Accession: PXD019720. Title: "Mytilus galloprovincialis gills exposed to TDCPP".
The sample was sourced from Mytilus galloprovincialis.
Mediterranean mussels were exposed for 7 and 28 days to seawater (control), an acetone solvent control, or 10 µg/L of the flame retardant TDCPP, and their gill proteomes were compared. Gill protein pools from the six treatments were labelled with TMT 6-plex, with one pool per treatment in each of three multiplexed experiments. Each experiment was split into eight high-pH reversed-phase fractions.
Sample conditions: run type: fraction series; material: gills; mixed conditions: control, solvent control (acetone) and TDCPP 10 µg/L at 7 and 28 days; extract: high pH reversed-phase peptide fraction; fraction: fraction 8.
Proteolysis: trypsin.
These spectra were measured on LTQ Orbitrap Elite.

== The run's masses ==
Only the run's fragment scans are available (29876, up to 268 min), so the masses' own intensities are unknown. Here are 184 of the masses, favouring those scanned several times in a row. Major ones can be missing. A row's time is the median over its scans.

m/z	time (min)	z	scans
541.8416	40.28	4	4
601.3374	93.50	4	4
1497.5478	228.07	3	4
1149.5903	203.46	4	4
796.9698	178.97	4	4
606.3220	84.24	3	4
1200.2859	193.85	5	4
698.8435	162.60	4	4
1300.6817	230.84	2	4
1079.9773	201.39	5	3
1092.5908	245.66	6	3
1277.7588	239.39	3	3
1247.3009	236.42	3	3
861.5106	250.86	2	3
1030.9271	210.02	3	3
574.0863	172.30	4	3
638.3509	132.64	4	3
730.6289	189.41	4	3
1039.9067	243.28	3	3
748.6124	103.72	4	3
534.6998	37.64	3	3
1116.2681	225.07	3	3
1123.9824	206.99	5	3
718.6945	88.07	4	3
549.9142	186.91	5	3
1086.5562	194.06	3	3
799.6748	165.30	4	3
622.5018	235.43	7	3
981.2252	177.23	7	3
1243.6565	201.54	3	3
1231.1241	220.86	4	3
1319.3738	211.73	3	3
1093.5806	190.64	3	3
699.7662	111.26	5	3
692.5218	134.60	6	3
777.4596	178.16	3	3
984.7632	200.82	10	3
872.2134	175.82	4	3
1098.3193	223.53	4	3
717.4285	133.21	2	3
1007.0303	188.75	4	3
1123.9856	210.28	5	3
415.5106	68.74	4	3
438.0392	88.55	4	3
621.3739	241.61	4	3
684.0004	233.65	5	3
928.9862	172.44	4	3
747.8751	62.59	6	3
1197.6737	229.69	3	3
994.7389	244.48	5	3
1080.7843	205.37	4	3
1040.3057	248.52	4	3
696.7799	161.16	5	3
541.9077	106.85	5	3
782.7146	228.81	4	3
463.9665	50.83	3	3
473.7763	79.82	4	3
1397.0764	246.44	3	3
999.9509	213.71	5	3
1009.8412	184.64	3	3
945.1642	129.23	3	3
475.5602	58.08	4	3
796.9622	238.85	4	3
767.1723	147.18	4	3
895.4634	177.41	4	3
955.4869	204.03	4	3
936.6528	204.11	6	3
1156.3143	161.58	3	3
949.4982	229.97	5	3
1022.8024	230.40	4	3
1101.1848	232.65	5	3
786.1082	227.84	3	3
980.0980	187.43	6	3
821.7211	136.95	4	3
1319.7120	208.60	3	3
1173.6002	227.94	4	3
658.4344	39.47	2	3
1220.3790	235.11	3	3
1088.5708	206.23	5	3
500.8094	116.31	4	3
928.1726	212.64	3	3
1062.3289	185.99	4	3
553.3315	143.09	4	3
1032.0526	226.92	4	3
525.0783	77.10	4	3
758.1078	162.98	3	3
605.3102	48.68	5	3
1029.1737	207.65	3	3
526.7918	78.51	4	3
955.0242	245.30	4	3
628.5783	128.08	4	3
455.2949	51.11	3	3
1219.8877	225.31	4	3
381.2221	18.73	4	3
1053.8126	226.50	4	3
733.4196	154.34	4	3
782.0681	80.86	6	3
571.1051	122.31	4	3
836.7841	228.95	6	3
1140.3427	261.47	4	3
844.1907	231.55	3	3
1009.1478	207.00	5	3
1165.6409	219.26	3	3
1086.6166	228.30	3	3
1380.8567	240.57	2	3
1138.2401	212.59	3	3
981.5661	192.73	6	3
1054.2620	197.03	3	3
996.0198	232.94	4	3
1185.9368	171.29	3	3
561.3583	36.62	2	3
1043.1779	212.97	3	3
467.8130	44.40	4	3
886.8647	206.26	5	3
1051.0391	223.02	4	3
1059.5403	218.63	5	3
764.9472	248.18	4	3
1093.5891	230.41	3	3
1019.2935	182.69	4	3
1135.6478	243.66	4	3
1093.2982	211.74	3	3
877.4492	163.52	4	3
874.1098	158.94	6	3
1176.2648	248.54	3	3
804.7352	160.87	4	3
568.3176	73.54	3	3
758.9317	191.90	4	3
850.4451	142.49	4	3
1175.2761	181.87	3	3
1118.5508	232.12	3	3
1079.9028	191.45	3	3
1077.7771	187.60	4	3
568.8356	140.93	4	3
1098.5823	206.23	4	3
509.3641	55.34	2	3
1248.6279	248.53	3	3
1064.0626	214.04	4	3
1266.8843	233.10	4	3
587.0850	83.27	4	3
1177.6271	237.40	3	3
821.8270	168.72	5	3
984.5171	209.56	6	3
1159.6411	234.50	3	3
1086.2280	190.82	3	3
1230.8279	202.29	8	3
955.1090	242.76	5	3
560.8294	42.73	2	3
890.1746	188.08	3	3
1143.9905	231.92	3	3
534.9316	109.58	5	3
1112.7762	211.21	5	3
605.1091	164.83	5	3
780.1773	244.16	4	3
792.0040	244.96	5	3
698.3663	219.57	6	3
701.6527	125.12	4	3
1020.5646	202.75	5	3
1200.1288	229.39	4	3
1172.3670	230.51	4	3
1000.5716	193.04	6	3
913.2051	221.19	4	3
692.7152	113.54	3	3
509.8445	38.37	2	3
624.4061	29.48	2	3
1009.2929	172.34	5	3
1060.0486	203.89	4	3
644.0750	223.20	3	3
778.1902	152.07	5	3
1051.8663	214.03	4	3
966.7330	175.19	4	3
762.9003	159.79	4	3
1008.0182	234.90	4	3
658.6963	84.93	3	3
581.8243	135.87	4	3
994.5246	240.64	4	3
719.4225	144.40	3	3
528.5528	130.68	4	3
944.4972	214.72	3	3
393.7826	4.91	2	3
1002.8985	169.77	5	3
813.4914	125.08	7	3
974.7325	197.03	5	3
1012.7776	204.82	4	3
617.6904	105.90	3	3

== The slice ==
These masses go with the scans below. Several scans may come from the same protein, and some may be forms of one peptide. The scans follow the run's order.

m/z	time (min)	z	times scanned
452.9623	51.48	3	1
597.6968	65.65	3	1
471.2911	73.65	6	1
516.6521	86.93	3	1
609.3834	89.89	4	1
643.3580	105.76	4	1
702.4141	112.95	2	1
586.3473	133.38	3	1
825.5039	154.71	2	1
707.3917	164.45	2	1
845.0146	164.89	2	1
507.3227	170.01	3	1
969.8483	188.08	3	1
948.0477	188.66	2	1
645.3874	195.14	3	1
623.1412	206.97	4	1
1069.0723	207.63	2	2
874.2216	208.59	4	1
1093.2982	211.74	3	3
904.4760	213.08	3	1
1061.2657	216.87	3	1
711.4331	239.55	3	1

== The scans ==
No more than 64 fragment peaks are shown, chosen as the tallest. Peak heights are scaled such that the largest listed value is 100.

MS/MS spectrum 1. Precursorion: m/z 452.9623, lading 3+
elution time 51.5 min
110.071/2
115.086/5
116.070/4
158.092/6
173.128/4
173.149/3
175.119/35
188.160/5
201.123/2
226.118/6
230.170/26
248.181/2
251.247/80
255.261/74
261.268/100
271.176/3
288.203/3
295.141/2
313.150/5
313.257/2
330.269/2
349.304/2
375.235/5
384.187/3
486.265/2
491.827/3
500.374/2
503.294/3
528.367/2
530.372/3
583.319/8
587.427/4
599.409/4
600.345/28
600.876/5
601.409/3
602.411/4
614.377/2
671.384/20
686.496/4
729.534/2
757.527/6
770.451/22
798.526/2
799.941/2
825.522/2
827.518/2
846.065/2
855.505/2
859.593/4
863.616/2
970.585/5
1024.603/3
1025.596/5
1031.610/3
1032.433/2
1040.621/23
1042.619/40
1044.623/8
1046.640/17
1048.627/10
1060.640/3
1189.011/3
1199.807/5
Best hit: (+229.16)-K(+229.16)VAPQSIR
Assignment confidence: 99%
Peak identities:
- y_1 +R, 175.12
- y_2 +I, 288.20
- y_3 +S, 375.24
- y_4 +Q, 503.29
- y_5 +P, 600.35
- y_6 +A, 671.38
- y_7 +V, 770.45
- b_1 +(+229.16)-K(+229.16), 587.43
- b_2 +V, 686.50
- b_3 +A, 757.53
- b_5^2 +PQ, 491.83
- y_1-NH3, 158.09
- y_2-NH3, 271.18
- y_4-NH3, 486.27
- y_5-NH3, 583.32
- a_3, 729.53
- internal PQS-H2O, 295.14
- internal PQS, 313.15
- internal APQS, 384.19
- whole tag, 230.17

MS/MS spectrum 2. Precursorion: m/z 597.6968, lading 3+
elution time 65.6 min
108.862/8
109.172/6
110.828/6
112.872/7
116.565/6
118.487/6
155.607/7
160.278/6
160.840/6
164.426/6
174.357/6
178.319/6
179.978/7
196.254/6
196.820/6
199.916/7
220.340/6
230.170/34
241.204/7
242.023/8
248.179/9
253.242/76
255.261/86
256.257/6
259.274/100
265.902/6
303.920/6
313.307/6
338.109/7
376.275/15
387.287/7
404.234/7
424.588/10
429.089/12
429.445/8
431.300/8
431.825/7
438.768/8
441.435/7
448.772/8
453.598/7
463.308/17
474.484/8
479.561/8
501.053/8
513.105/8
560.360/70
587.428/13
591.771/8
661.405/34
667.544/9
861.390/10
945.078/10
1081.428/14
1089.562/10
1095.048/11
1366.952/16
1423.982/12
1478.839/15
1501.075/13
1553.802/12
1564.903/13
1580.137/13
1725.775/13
Best hit: (+229.16)-K(+229.16)VC(+57.02)NAVTPSK(+229.16)
Assignment confidence: 98%
Peak identities:
- y_1 +K(+229.16), 376.28
- y_2 +S, 463.31
- y_3 +P, 560.36
- y_4 +T, 661.41
- b_1 +(+229.16)-K(+229.16), 587.43
- whole tag, 230.17

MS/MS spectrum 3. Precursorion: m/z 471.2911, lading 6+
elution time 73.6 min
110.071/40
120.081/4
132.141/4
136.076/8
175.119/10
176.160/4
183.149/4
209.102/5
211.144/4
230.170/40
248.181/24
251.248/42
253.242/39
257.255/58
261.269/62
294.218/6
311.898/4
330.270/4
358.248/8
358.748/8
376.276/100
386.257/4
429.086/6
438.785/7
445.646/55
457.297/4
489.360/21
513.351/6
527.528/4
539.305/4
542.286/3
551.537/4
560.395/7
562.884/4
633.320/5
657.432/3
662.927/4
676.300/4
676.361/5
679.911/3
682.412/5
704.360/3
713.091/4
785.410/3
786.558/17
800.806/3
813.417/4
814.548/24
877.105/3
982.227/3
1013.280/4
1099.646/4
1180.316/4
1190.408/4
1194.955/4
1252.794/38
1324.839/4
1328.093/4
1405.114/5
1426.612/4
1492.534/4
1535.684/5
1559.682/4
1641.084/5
Best hit: (+229.16)-K(+229.16)QVPLVEAHHNRPQAVALK(+229.16)
Assignment confidence: 90%
Peak identities:
- y_1 +K(+229.16), 376.28
- y_2 +L, 489.36
- y_3 +A, 560.40
- b_1^2 +(+229.16)-K(+229.16), 294.22
- b_2^2 +Q, 358.25
- b_3 +V, 814.55
- b_7, 1252.79
- a_3, 786.56
- imm H, 110.07
- whole tag, 230.17

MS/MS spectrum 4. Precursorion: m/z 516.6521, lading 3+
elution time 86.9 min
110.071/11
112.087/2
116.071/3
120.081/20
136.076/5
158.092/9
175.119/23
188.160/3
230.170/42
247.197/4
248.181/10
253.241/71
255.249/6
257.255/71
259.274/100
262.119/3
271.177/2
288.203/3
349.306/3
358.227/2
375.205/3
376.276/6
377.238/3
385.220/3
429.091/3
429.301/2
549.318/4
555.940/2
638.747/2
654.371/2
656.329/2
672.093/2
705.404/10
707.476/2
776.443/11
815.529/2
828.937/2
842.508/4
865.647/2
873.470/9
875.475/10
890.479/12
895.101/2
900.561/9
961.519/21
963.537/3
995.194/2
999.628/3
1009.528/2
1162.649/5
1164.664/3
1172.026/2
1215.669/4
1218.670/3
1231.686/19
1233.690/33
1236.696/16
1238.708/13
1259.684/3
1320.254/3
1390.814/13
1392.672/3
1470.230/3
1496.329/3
Best hit: (+229.16)-K(+229.16)ANAGVFNLR
Assignment confidence: 99%
Peak identities:
- y_1 +R, 175.12
- y_2 +L, 288.20
- y_4 +FN, 549.32
- y_6 +GV, 705.40
- y_7 +A, 776.44
- y_8 +N, 890.48
- y_9 +A, 961.52
- b_5, 900.56
- b_6 +V, 999.63
- y_1-NH3, 158.09
- y_2-NH3, 271.18
- y_3-NH3, 385.22
- y_8-NH3, 873.47
- internal FNL, 375.21
- imm R-NH3, 112.09
- imm F, 120.08
- whole tag, 230.17

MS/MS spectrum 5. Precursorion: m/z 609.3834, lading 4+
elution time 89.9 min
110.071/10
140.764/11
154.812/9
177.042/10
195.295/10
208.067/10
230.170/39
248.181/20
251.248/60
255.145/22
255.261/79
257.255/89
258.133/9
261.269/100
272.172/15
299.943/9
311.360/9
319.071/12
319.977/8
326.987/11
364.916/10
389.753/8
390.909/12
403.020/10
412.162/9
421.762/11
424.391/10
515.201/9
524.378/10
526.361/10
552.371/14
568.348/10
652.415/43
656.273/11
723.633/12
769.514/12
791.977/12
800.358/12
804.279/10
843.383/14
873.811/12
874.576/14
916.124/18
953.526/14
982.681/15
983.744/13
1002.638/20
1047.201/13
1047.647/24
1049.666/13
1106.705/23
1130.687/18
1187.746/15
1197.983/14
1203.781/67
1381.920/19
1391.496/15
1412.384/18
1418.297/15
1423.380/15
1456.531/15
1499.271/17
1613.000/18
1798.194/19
Best hit: (+229.16)-K(+229.16)SSLQQTPPK(+229.16)PVAIPR
Assignment confidence: 90%
Peak identities:
- y_2 +PR, 272.17
- y_6, 652.42
- y_9 +PPK(+229.16), 1203.78
- b_4, 874.58
- b_5 +Q, 1002.64
- b_6 +Q, 1130.69
- y_2-NH3, 255.15
- whole tag, 230.17

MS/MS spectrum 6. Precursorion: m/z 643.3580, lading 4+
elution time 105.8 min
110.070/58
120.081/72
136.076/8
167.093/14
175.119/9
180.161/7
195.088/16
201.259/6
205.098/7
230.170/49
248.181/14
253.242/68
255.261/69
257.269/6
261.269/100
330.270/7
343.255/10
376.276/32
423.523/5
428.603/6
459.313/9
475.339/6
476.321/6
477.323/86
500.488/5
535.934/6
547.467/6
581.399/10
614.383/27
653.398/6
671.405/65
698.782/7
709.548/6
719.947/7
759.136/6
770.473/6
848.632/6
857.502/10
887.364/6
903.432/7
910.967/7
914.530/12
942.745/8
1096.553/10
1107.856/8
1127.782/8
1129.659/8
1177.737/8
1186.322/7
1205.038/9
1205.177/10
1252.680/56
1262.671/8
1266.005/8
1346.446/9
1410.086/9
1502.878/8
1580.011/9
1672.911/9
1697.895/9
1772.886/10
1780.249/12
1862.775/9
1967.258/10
Best hit: (+229.16)-VLRPPGGGSSDIFGSGSVGHTK(+229.16)
Assignment confidence: 90%
Peak identities:
- y_1 +K(+229.16), 376.28
- y_2 +T, 477.32
- y_3 +H, 614.38
- y_4 +G, 671.41
- y_5 +V, 770.47
- y_6 +S, 857.50
- y_7 +G, 914.53
- b_11, 1252.68
- y_2-H2O, 459.31
- y_4-H2O, 653.40
- b_3-NH3, 581.40
- internal GH-CO, 167.09
- internal GH, 195.09
- internal FG, 205.10
- imm H, 110.07
- imm F, 120.08
- whole tag, 230.17

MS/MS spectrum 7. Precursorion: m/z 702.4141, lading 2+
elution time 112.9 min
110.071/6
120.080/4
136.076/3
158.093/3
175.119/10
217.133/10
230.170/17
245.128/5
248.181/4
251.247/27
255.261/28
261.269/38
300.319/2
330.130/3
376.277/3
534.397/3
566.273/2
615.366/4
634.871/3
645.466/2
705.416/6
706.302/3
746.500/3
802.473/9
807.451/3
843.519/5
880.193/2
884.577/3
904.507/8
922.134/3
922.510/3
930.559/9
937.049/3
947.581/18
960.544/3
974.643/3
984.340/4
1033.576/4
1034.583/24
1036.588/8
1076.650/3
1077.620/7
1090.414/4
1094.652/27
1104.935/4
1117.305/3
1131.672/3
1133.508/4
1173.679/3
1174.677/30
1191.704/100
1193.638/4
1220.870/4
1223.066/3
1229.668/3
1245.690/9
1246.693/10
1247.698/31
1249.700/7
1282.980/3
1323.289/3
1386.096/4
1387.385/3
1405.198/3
Best hit: (+42.01)-AVPFSNTK(+229.16)LR
Assignment confidence: 99%
Peak identities:
- y_1 +R, 175.12
- y_3 +K(+229.16)L, 645.47
- y_4 +T, 746.50
- y_6 +SN, 947.58
- y_7 +F, 1094.65
- y_8 +P, 1191.70
- y_1-NH3, 158.09
- y_5-NH3, 843.52
- y_6-NH3, 930.56
- y_7-H2O, 1076.65
- y_7-NH3, 1077.62
- y_8-NH3, 1174.68
- internal PFSNTK(+229.16), 904.51
- imm F, 120.08
- whole tag, 230.17

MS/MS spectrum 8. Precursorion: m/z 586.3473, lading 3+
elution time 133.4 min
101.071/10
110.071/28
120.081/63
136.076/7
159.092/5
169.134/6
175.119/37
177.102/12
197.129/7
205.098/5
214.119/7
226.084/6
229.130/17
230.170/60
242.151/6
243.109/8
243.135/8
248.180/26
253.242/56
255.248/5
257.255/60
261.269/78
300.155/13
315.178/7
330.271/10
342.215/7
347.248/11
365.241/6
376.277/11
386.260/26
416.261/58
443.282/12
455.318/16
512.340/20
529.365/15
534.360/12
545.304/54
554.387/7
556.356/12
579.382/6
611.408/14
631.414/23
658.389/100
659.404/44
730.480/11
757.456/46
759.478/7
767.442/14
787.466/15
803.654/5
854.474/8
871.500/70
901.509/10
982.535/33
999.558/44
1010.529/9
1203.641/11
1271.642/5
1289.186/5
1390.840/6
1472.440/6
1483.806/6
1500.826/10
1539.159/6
Best hit: VPK(+229.16)GFQNVLEGLAR
Assignment confidence: 99%
Peak identities:
- y_1 +R, 175.12
- y_4 +GLA, 416.26
- y_5 +E, 545.30
- y_6 +L, 658.39
- y_7 +V, 757.46
- y_8 +N, 871.50
- y_9 +Q, 999.56
- y_11 +GF, 1203.64
- b_2 +VP, 197.13
- b_3 +K(+229.16), 554.39
- b_4 +G, 611.41
- y_2-NH3, 229.13
- y_3-NH3, 342.22
- y_8-NH3, 854.47
- y_9-NH3, 982.54
- a_2, 169.13
- internal GF-CO, 177.10
- internal GF, 205.10
- internal NV, 214.12
- internal GLA, 242.15
- internal QN, 243.11
- internal LE, 243.14
- internal LEG, 300.16
- internal PK(+229.16), 455.32
- internal PK(+229.16)G, 512.34
- internal PK(+229.16)GF, 659.40
- internal PK(+229.16)GFQ, 787.47
- internal PK(+229.16)GFQN, 901.51
- imm Q, 101.07
- imm F, 120.08
- whole tag, 230.17

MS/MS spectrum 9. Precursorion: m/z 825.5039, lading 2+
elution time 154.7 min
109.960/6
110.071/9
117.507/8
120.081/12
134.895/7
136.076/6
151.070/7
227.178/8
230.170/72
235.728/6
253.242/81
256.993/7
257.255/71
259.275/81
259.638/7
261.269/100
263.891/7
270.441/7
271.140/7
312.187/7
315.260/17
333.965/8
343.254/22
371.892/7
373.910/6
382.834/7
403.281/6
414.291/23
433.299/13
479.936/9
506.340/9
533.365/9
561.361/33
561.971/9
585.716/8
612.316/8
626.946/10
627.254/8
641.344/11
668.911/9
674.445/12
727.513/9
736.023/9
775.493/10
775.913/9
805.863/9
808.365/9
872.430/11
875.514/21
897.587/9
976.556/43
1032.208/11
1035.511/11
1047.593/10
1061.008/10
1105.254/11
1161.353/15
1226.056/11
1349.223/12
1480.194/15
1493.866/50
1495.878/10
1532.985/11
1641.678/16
Best hit: (+229.16)-IAFITGGGTGLGK(+229.16)
Assignment confidence: 99%
Peak identities:
- y_2 +GK(+229.16), 433.30
- y_8, 875.51
- y_9 +T, 976.56
- b_1 +(+229.16)-I, 343.25
- b_2 +A, 414.29
- b_3 +F, 561.36
- b_4 +I, 674.45
- b_5 +T, 775.49
- b_9, 1047.59
- a_1, 315.26
- a_3, 533.37
- imm F, 120.08
- whole tag, 230.17

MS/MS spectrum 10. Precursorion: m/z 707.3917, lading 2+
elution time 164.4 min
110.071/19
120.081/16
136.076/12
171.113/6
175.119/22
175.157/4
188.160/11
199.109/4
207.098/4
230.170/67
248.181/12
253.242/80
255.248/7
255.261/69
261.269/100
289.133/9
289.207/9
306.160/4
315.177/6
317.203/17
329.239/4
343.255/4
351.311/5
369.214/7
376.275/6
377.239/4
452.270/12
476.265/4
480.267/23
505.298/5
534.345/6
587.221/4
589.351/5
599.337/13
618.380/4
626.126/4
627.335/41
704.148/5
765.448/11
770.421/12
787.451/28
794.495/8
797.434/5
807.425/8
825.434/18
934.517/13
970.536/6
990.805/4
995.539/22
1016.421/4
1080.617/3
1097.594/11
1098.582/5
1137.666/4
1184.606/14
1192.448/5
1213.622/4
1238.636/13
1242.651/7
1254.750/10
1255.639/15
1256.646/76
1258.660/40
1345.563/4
Best hit: (+229.16)-SYFPTLGLMR
Assignment confidence: 99%
Peak identities:
- y_1 +R, 175.12
- y_2 +M, 306.16
- y_4 +GL, 476.27
- y_5 +L, 589.35
- y_7 +PT, 787.45
- y_8 +F, 934.52
- y_9 +Y, 1097.59
- b_1 +(+229.16)-S, 317.20
- b_2 +Y, 480.27
- b_3 +F, 627.34
- b_5 +PT, 825.43
- b_7 +LG, 995.54
- y_2-NH3, 289.13
- y_7-NH3, 770.42
- b_5-H2O, 807.43
- a_1, 289.21
- a_2, 452.27
- a_3, 599.34
- internal PTLG, 369.21
- imm F, 120.08
- imm Y, 136.08
- whole tag, 230.17

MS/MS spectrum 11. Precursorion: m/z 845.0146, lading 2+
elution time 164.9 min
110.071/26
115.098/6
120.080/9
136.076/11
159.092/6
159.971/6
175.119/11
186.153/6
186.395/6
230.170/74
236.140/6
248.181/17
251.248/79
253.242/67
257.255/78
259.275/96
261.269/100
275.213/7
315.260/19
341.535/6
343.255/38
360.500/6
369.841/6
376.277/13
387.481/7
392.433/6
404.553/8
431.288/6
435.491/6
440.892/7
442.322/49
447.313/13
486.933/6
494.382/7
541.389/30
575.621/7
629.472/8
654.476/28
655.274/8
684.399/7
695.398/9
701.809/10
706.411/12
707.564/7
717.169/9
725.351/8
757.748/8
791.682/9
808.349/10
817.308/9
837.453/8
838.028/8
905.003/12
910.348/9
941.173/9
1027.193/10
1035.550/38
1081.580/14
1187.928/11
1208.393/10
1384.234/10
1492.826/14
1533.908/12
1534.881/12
Best hit: (+229.16)-IVVLPTMC(+57.02)VAK(+229.16)
Assignment confidence: 99%
Peak identities:
- y_1 +K(+229.16), 376.28
- y_2 +A, 447.31
- y_4 +C(+57.02)V, 706.41
- y_5 +M, 837.45
- y_7 +PT, 1035.55
- b_1 +(+229.16)-I, 343.26
- b_2 +V, 442.32
- b_3 +V, 541.39
- b_4 +L, 654.48
- a_1, 315.26
- whole tag, 230.17

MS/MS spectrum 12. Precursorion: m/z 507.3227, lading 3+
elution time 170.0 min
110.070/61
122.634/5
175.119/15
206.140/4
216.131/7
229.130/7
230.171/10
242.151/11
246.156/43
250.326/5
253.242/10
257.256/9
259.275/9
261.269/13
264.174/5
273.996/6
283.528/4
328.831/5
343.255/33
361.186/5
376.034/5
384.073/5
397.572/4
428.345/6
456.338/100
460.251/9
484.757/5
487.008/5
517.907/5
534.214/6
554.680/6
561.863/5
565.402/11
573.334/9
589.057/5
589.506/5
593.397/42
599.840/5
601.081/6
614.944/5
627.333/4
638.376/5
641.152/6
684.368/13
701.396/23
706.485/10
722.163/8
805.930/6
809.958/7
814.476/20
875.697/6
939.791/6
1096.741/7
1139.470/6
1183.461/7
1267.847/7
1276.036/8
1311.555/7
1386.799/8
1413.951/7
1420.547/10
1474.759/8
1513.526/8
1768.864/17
Best hit: (+229.16)-LLHLLQIVDAR
Assignment confidence: 99%
Peak identities:
- y_1 +R, 175.12
- y_2 +A, 246.16
- y_3 +D, 361.19
- y_4 +V, 460.25
- y_5 +I, 573.33
- y_6 +Q, 701.40
- y_7 +L, 814.48
- b_1 +(+229.16)-L, 343.26
- b_2 +L, 456.34
- b_3 +H, 593.40
- b_4 +L, 706.49
- y_2-NH3, 229.13
- y_6-NH3, 684.37
- a_2, 428.35
- a_3, 565.40
- internal LQ, 242.15
- imm H, 110.07
- whole tag, 230.17

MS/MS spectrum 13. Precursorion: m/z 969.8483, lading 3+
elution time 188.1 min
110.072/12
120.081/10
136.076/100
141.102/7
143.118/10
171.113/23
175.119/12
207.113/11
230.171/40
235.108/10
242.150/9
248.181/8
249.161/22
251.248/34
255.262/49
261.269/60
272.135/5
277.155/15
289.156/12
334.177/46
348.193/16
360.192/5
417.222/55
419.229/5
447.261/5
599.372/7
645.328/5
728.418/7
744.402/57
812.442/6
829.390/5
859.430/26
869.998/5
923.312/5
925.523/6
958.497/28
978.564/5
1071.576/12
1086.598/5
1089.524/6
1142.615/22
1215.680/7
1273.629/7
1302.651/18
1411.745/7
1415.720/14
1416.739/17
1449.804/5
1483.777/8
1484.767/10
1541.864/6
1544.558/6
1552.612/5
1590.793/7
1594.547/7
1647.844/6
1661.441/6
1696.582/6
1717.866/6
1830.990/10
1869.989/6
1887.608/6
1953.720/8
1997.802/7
Best hit: VAYIAYGPDQGK(+229.16)LC(+57.02)AIVDVIDQNR
Assignment confidence: 99%
Peak identities:
- y_1 +R, 175.12
- y_3 +QN, 417.22
- y_5 +ID, 645.33
- y_6 +V, 744.40
- y_7 +D, 859.43
- y_8 +V, 958.50
- y_9 +I, 1071.58
- y_10 +A, 1142.62
- y_11 +C(+57.02), 1302.65
- b_2 +VA, 171.11
- b_3 +Y, 334.18
- b_4 +I, 447.26
- y_2-NH3, 272.14
- a_2, 143.12
- internal AY-CO, 207.11
- internal AY, 235.11
- internal YI-CO, 249.16
- internal YI, 277.16
- internal AYI, 348.19
- internal AYIA, 419.23
- imm Y, 136.08
- whole tag, 230.17

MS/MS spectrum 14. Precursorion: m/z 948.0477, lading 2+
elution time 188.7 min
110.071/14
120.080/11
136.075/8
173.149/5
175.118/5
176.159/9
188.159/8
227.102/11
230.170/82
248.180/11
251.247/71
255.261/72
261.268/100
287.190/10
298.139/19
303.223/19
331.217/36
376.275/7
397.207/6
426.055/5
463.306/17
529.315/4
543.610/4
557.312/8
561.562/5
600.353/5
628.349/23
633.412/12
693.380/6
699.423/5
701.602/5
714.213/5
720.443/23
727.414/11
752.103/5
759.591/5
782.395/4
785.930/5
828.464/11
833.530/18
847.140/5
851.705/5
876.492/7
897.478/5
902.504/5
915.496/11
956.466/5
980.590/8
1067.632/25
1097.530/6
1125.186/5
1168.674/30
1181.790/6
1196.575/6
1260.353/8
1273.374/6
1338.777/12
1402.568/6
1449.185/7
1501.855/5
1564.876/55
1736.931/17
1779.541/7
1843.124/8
Best hit: (+229.16)-TPEAVTSFLSGLSK(+229.16)
Assignment confidence: 99%
Peak identities:
- y_1 +K(+229.16), 376.28
- y_2 +S, 463.31
- y_4 +GL, 633.41
- y_5 +S, 720.44
- y_6 +L, 833.53
- y_7 +F, 980.59
- y_8 +S, 1067.63
- y_9 +T, 1168.67
- y_11 +AV, 1338.78
- y_13 +PE, 1564.88
- b_1 +(+229.16)-T, 331.22
- b_3 +PE, 557.31
- b_4 +A, 628.35
- b_5 +V, 727.41
- b_6 +T, 828.46
- b_7 +S, 915.50
- b_7-H2O, 897.48
- a_1, 303.22
- a_3, 529.32
- a_4, 600.35
- a_5, 699.42
- internal PEA, 298.14
- internal PEAV, 397.21
- imm F, 120.08
- whole tag, 230.17

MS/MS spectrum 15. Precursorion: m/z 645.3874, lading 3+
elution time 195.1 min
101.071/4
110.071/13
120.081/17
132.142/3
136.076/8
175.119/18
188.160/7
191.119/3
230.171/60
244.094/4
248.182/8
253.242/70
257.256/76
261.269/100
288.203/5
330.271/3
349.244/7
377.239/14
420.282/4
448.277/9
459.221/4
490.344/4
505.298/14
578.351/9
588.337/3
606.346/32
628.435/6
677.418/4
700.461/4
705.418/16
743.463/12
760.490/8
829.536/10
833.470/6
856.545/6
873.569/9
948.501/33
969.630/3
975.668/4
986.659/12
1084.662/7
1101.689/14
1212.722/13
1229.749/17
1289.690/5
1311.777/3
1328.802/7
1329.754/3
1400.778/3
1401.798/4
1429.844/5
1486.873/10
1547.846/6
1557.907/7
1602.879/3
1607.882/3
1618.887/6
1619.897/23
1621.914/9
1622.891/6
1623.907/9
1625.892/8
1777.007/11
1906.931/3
Best hit: (+229.16)-FAGTVQDLLDK(+229.16)LR
Assignment confidence: 99%
Peak identities:
- y_1 +R, 175.12
- y_2 +L, 288.20
- y_4 +DK(+229.16), 760.49
- y_5 +L, 873.57
- y_6 +L, 986.66
- y_7 +D, 1101.69
- y_8 +Q, 1229.75
- y_9 +V, 1328.80
- y_10 +T, 1429.84
- y_11 +G, 1486.87
- y_12 +A, 1557.91
- b_1 +(+229.16)-F, 377.24
- b_2 +A, 448.28
- b_3 +G, 505.30
- b_4 +T, 606.35
- b_5 +V, 705.42
- b_6 +Q, 833.47
- b_7 +D, 948.50
- b_10 +LLD, 1289.69
- y_3-NH3, 628.44
- y_4-NH3, 743.46
- y_5-NH3, 856.55
- y_6-NH3, 969.63
- y_7-NH3, 1084.66
- y_8-NH3, 1212.72
- y_9-NH3, 1311.78
- b_4-H2O, 588.34
- a_1, 349.24
- a_2, 420.28
- a_4, 578.35
- a_5, 677.42
- imm Q, 101.07
- imm F, 120.08
- whole tag, 230.17

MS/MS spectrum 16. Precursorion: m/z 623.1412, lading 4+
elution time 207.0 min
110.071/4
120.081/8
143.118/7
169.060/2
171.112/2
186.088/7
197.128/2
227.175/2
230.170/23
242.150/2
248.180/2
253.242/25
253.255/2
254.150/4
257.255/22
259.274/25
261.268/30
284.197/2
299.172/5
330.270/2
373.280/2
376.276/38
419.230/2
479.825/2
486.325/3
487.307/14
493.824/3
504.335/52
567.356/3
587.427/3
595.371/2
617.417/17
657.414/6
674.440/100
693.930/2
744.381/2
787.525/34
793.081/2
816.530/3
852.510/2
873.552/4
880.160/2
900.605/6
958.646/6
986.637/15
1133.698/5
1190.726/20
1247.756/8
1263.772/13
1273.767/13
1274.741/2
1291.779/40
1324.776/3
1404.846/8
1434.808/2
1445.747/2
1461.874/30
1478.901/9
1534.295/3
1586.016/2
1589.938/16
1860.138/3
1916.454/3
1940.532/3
Best hit: (+229.16)-K(+229.16)TQGIFGTIGQLLGLQK(+229.16)
Assignment confidence: 99%
Peak identities:
- y_1 +K(+229.16), 376.28
- y_2 +Q, 504.34
- y_3 +L, 617.42
- y_4 +G, 674.44
- y_5 +L, 787.53
- y_6 +L, 900.61
- b_1 +(+229.16)-K(+229.16), 587.43
- b_3 +TQ, 816.53
- b_4 +G, 873.55
- b_5 +I, 986.64
- b_5^2, 493.82
- b_6 +F, 1133.70
- b_6^2, 567.36
- b_7 +G, 1190.73
- b_8 +T, 1291.78
- b_9 +I, 1404.85
- b_10 +G, 1461.87
- b_11 +Q, 1589.94
- y_2-H2O, 486.33
- y_2-NH3, 487.31
- y_4-NH3, 657.41
- b_8-H2O, 1273.77
- b_8-NH3, 1274.74
- b_9-H2O^2, 693.93
- a_5, 958.65
- a_8, 1263.77
- internal GI-CO, 143.12
- internal GI, 171.11
- internal QG, 186.09
- internal LL, 227.18
- internal QL, 242.15
- internal LLG, 284.20
- internal QGI, 299.17
- internal IFGT, 419.23
- imm F, 120.08
- whole tag, 230.17

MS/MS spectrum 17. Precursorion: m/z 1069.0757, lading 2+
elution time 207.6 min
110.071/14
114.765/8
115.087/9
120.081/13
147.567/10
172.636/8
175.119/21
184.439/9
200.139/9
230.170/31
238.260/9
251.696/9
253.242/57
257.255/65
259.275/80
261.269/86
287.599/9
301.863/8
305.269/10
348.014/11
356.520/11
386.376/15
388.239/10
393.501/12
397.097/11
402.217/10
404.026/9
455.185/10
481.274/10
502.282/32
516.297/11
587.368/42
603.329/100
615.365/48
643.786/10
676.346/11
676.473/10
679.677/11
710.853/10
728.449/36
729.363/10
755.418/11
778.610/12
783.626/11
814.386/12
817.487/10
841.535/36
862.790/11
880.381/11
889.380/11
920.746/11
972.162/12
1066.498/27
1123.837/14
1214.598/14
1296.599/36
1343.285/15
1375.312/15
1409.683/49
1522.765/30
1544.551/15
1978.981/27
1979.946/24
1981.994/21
Best hit: (+229.16)-GTNIILMVGGFSDSPMLR
Assignment confidence: 99%
Peak identities:
- y_1 +R, 175.12
- y_4 +PML, 516.30
- y_5 +S, 603.33
- y_10, 1066.50
- y_12 +MV, 1296.60
- y_13 +L, 1409.68
- y_14 +I, 1522.77
- b_2 +(+229.16)-GT, 388.24
- b_3 +N, 502.28
- b_4 +I, 615.37
- b_5 +I, 728.45
- b_6 +L, 841.54
- y_3-NH3, 402.22
- a_4, 587.37
- imm F, 120.08
- whole tag, 230.17

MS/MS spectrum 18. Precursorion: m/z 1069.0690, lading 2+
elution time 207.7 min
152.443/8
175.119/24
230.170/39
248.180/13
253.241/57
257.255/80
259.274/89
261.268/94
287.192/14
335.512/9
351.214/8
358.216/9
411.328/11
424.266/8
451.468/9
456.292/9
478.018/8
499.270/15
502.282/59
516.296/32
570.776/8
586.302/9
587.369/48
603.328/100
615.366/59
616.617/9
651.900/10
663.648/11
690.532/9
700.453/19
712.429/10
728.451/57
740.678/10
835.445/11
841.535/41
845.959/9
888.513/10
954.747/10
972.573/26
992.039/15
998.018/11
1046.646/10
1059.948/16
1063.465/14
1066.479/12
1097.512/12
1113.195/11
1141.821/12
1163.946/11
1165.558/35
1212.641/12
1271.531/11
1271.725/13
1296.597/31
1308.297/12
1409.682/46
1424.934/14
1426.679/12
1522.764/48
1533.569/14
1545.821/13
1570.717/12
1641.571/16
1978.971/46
The same precursor as scan 17 and at about the same time. Recurring here: scan 17's b_5, b_6, y_1, y_4, y_5, y_12, y_13 and y_14.
Best hit: (+229.16)-GTNIILMVGGFSDSPMLR
Assignment confidence: 99%
Peak identities:
- y_1 +R, 175.12
- y_4 +PML, 516.30
- y_5 +S, 603.33
- y_11, 1165.56
- y_12 +M, 1296.60
- y_13 +L, 1409.68
- y_14 +I, 1522.76
- b_1 +(+229.16)-G, 287.19
- b_3 +TN, 502.28
- b_4 +I, 615.37
- b_5 +I, 728.45
- b_6 +L, 841.54
- b_7 +M, 972.57
- y_4-NH3, 499.27
- y_5-NH3, 586.30
- a_4, 587.37
- a_5, 700.45
- internal ILM, 358.22
- whole tag, 230.17

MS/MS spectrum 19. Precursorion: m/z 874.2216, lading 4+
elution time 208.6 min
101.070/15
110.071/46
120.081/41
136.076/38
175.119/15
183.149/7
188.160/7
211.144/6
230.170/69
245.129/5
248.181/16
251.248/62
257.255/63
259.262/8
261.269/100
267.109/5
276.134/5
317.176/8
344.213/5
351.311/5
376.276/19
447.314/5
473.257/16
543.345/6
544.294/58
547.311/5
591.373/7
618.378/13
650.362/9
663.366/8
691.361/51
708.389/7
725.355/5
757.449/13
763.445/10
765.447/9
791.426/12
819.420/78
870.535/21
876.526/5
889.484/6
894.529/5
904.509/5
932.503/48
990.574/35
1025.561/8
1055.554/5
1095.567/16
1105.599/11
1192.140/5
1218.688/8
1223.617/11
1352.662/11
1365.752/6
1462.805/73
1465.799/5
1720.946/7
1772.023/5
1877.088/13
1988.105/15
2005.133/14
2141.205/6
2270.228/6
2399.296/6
Best hit: (+229.16)-NEAFQLYQEHQGK(+229.16)PFLDNLLNFITR
Assignment confidence: 99%
Peak identities:
- y_1 +R, 175.12
- y_5, 650.36
- y_6 +L, 763.45
- y_7 +L, 876.53
- y_8 +N, 990.57
- y_9 +D, 1105.60
- y_10 +L, 1218.69
- y_11 +F, 1365.75
- y_12 +P, 1462.81
- y_14 +GK(+229.16), 1877.09
- y_15 +Q, 2005.13
- y_18 +QEH, 2399.30
- b_1 +(+229.16)-N, 344.21
- b_2 +E, 473.26
- b_3 +A, 544.29
- b_4 +F, 691.36
- b_5 +Q, 819.42
- b_6 +L, 932.50
- b_7 +Y, 1095.57
- b_8 +Q, 1223.62
- b_9 +E, 1352.66
- y_15-NH3, 1988.11
- a_4, 663.37
- a_5, 791.43
- a_6, 904.51
- internal PF, 245.13
- internal EH, 267.11
- internal FQ, 276.13
- internal QGK(+229.16), 543.35
- imm Q, 101.07
- imm H, 110.07
- imm F, 120.08
- imm Y, 136.08
- whole tag, 230.17

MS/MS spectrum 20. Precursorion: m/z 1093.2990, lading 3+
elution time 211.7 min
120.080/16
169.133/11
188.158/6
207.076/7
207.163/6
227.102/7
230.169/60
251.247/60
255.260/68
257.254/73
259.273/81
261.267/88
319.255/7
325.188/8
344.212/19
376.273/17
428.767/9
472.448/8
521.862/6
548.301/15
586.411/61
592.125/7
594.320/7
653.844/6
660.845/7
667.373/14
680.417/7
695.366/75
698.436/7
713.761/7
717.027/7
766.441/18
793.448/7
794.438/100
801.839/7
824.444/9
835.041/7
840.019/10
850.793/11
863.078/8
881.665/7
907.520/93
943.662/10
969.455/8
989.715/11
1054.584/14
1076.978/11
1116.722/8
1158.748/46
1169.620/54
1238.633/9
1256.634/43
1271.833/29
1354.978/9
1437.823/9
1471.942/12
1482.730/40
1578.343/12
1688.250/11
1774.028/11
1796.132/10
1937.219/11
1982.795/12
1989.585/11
Best hit: (+229.16)-NFGFVIFDSPEPVQSILSQK(+229.16)PIK(+229.16)
Assignment confidence: 99%
Peak identities:
- y_1 +K(+229.16), 376.27
- y_3 +PI, 586.41
- y_4 +K(+229.16), 943.66
- y_6 +SQ, 1158.75
- y_7 +L, 1271.83
- y_9 +SI, 1471.94
- y_12 +PVQ, 1796.13
- b_1 +(+229.16)-N, 344.21
- b_3 +FG, 548.30
- b_4 +F, 695.37
- b_5 +V, 794.44
- b_6 +I, 907.52
- b_7 +F, 1054.58
- b_8 +D, 1169.62
- b_9 +S, 1256.63
- b_11 +PE, 1482.73
- b_9-H2O, 1238.63
- a_4, 667.37
- a_5, 766.44
- internal PE, 227.10
- internal PVQ, 325.19
- imm F, 120.08
- whole tag, 230.17

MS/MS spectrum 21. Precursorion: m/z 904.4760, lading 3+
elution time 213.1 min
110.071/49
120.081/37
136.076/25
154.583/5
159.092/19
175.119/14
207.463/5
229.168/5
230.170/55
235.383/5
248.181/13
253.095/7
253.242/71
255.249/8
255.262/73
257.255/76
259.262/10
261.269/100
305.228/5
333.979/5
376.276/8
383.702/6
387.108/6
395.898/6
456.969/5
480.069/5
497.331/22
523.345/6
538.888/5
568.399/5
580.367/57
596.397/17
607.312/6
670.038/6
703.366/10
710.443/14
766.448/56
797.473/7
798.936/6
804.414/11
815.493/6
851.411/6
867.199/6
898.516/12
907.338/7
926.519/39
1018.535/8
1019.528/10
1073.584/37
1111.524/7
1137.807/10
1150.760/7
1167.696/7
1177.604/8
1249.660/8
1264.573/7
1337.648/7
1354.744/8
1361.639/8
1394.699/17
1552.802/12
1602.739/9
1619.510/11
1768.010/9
Best hit: (+229.16)-GPLVNSEFYTGWLDHWGFK(+229.16)
Assignment confidence: 99%
Peak identities:
- y_1 +K(+229.16), 376.28
- y_2 +F, 523.35
- y_3 +G, 580.37
- y_4 +W, 766.45
- y_6 +DH, 1018.54
- b_3 +(+229.16)-GPL, 497.33
- b_4 +V, 596.40
- b_5 +N, 710.44
- b_6 +S, 797.47
- b_7 +E, 926.52
- b_8 +F, 1073.58
- a_4, 568.40
- a_7, 898.52
- imm H, 110.07
- imm F, 120.08
- imm Y, 136.08
- imm W, 159.09
- whole tag, 230.17

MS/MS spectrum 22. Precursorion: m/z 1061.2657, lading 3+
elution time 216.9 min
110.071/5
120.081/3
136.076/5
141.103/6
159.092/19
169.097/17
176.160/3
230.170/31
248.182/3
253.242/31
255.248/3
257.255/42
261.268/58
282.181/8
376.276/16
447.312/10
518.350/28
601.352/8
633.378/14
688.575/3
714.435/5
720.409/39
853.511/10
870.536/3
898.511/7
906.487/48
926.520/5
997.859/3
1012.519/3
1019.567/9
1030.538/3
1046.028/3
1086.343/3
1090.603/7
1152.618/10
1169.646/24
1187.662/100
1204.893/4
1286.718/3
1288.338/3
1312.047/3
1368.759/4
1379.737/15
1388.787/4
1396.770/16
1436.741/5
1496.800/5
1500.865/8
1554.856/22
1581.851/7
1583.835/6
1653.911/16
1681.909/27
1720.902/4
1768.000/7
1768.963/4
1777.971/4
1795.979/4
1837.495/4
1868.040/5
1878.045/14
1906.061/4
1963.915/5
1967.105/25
Best hit: (+229.16)-GQSVIRPSDINWVLTVPAIWSDAAK(+229.16)
Assignment confidence: 99%
Peak identities:
- y_1 +K(+229.16), 376.28
- y_2 +A, 447.31
- y_3 +A, 518.35
- y_4 +D, 633.38
- y_5 +S, 720.41
- y_6 +W, 906.49
- y_7 +I, 1019.57
- y_8 +A, 1090.60
- y_9 +P, 1187.66
- y_10 +V, 1286.72
- y_12 +LT, 1500.87
- b_4, 601.35
- b_5 +I, 714.44
- b_6 +R, 870.54
- b_9 +PSD, 1169.65
- b_11 +IN, 1396.77
- b_13 +WV, 1681.91
- y_14-H2O, 1768.00
- b_6-NH3, 853.51
- b_9-NH3, 1152.62
- b_11-NH3, 1379.74
- b_14-NH3, 1777.97
- b_15-H2O, 1878.05
- internal PA-CO, 141.10
- internal PA, 169.10
- internal PAI, 282.18
- imm W, 159.09
- whole tag, 230.17

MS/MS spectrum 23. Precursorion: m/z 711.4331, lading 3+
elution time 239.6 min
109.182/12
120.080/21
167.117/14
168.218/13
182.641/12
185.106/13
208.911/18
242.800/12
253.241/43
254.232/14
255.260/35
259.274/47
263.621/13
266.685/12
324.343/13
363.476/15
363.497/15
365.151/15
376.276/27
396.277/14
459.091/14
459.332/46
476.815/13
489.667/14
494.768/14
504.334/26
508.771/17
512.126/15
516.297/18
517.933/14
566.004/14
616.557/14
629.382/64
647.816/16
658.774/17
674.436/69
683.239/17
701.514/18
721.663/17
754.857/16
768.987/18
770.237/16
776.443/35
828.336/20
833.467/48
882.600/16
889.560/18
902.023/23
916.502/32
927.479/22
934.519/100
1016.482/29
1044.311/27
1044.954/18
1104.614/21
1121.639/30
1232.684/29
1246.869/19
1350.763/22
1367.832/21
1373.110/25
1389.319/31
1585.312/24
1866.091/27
Relative to scan 16, this peptide measures about 357.26 Da lighter. The peaks in common include scan 16's y_1, y_2 and y_4. Moved by the same mass: that scan's b_4 to 516.30 (b_3 here), b_5 to 629.38 (b_4 here), b_6 to 776.44 (b_5 here), b_7 to 833.47 (b_6 here), b_8 to 934.52 (b_7 here).
Best hit: (+229.16)-TQGIFGTIGQLLGLQK(+229.16)
Assignment confidence: 99%
Peak identities:
- y_1 +K(+229.16), 376.28
- y_2 +Q, 504.33
- y_4 +GL, 674.44
- b_3 +(+229.16)-TQG, 516.30
- b_4 +I, 629.38
- b_5 +F, 776.44
- b_6 +G, 833.47
- b_7 +T, 934.52
- b_9 +IG, 1104.61
- b_10 +Q, 1232.68
- b_7-H2O, 916.50
- imm F, 120.08

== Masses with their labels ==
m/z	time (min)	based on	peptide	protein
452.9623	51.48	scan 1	(+229.16)-K(+229.16)VAPQSIR	Nucleoside-diphosphate kinase (A0A8B6C6M3)
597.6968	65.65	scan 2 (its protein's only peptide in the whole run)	(+229.16)-K(+229.16)VC(+57.02)NAVTPSK(+229.16)	methenyltetrahydrofolate cyclohydrolase (A0A8B6ES68) (rests on one peptide)
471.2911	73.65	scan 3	(+229.16)-K(+229.16)QVPLVEAHHNRPQAVALK(+229.16)	KH domain-containing, RNA-binding, signal transduction-associated protein 2 (A0A8B6BSC1)
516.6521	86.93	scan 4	(+229.16)-K(+229.16)ANAGVFNLR	Patched 1 (A0A8B6DY98)
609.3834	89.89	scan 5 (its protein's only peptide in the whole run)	(+229.16)-K(+229.16)SSLQQTPPK(+229.16)PVAIPR	PDZ domain-containing protein (A0A8B6EFB2) (rests on one peptide)
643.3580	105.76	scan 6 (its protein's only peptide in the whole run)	(+229.16)-VLRPPGGGSSDIFGSGSVGHTK(+229.16)	Microtubule-associated protein Jupiter (A0A8B6CE16) (rests on one peptide)
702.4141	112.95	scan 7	(+42.01)-AVPFSNTK(+229.16)LR	Peroxin-19 (A0A8B6H8H9)
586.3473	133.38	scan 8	VPK(+229.16)GFQNVLEGLAR	Peroxin-19 (A0A8B6H8H9)
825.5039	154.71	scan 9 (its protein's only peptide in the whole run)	(+229.16)-IAFITGGGTGLGK(+229.16)	2,4-dienoyl-CoA reductase, mitochondrial (A0A8B6EFJ6) (rests on one peptide)
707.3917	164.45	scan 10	(+229.16)-SYFPTLGLMR	Cytochrome b-c1 complex subunit 7 (A0A8B6FTK6)
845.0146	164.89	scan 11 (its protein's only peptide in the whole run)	(+229.16)-IVVLPTMC(+57.02)VAK(+229.16)	Thioredoxin domain-containing protein 9 (A0A8B6CEG6) (rests on one peptide)
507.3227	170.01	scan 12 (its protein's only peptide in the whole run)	(+229.16)-LLHLLQIVDAR	RWD domain-containing protein (A0A8B6CQF1) (rests on one peptide)
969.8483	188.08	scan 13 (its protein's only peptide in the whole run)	VAYIAYGPDQGK(+229.16)LC(+57.02)AIVDVIDQNR	Large ribosomal subunit protein eL14 (A0A8B6G756) (rests on one peptide)
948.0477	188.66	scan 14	(+229.16)-TPEAVTSFLSGLSK(+229.16)	Patched 1 (A0A8B6DY98)
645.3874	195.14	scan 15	(+229.16)-FAGTVQDLLDK(+229.16)LR	Beta-galactosidase (A0A8B6H449)
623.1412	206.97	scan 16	(+229.16)-K(+229.16)TQGIFGTIGQLLGLQK(+229.16)	Cytochrome b-c1 complex subunit 7 (A0A8B6FTK6)
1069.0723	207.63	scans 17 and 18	(+229.16)-GTNIILMVGGFSDSPMLR	Uncharacterized protein (A0A8B6BMQ0)
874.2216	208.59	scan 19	(+229.16)-NEAFQLYQEHQGK(+229.16)PFLDNLLNFITR	Nucleoside-diphosphate kinase (A0A8B6C6M3)
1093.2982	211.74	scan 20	(+229.16)-NFGFVIFDSPEPVQSILSQK(+229.16)PIK(+229.16)	Uncharacterized protein (A0A8B6FME8)
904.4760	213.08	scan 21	(+229.16)-GPLVNSEFYTGWLDHWGFK(+229.16)	Beta-galactosidase (A0A8B6H449)
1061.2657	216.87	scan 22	(+229.16)-GQSVIRPSDINWVLTVPAIWSDAAK(+229.16)	Uncharacterized protein (A0A8B6BMQ0)
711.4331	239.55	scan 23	(+229.16)-TQGIFGTIGQLLGLQK(+229.16)	Cytochrome b-c1 complex subunit 7 (A0A8B6FTK6)

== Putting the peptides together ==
- Scans 1 and 19: 2 peptides of Nucleoside-diphosphate kinase (MGAL_10B068071, A0A8B6C6M3). These scans cover residues 132-156 and 187-194 of its 378 residues.
- Scans 4 and 14: 2 peptides of Patched 1 (MGAL_10B005736, A0A8B6DY98). These scans cover residues 1246-1259 and 1503-1512 of its 1638 residues.
- Scans 7 and 8: 2 peptides of Peroxin-19 (MGAL_10B046529, A0A8B6H8H9). These scans cover residues 2-25 of its 797 residues.
- Scans 10, 16 and 23: 3 peptides of Cytochrome b-c1 complex subunit 7 (MGAL_10B088253, A0A8B6FTK6). These scans cover residues 71-80 and 162-178 of its 182 residues.
- Scans 15 and 21: 2 peptides of Beta-galactosidase (MGAL_10B036137, A0A8B6H449). These scans cover residues 91-109 and 211-223 of its 519 residues.
- Scans 17, 18 and 22: 2 peptides of Uncharacterized protein (MGAL_10B048713, A0A8B6BMQ0). These scans cover residues 740-764 and 979-996 of its 1234 residues.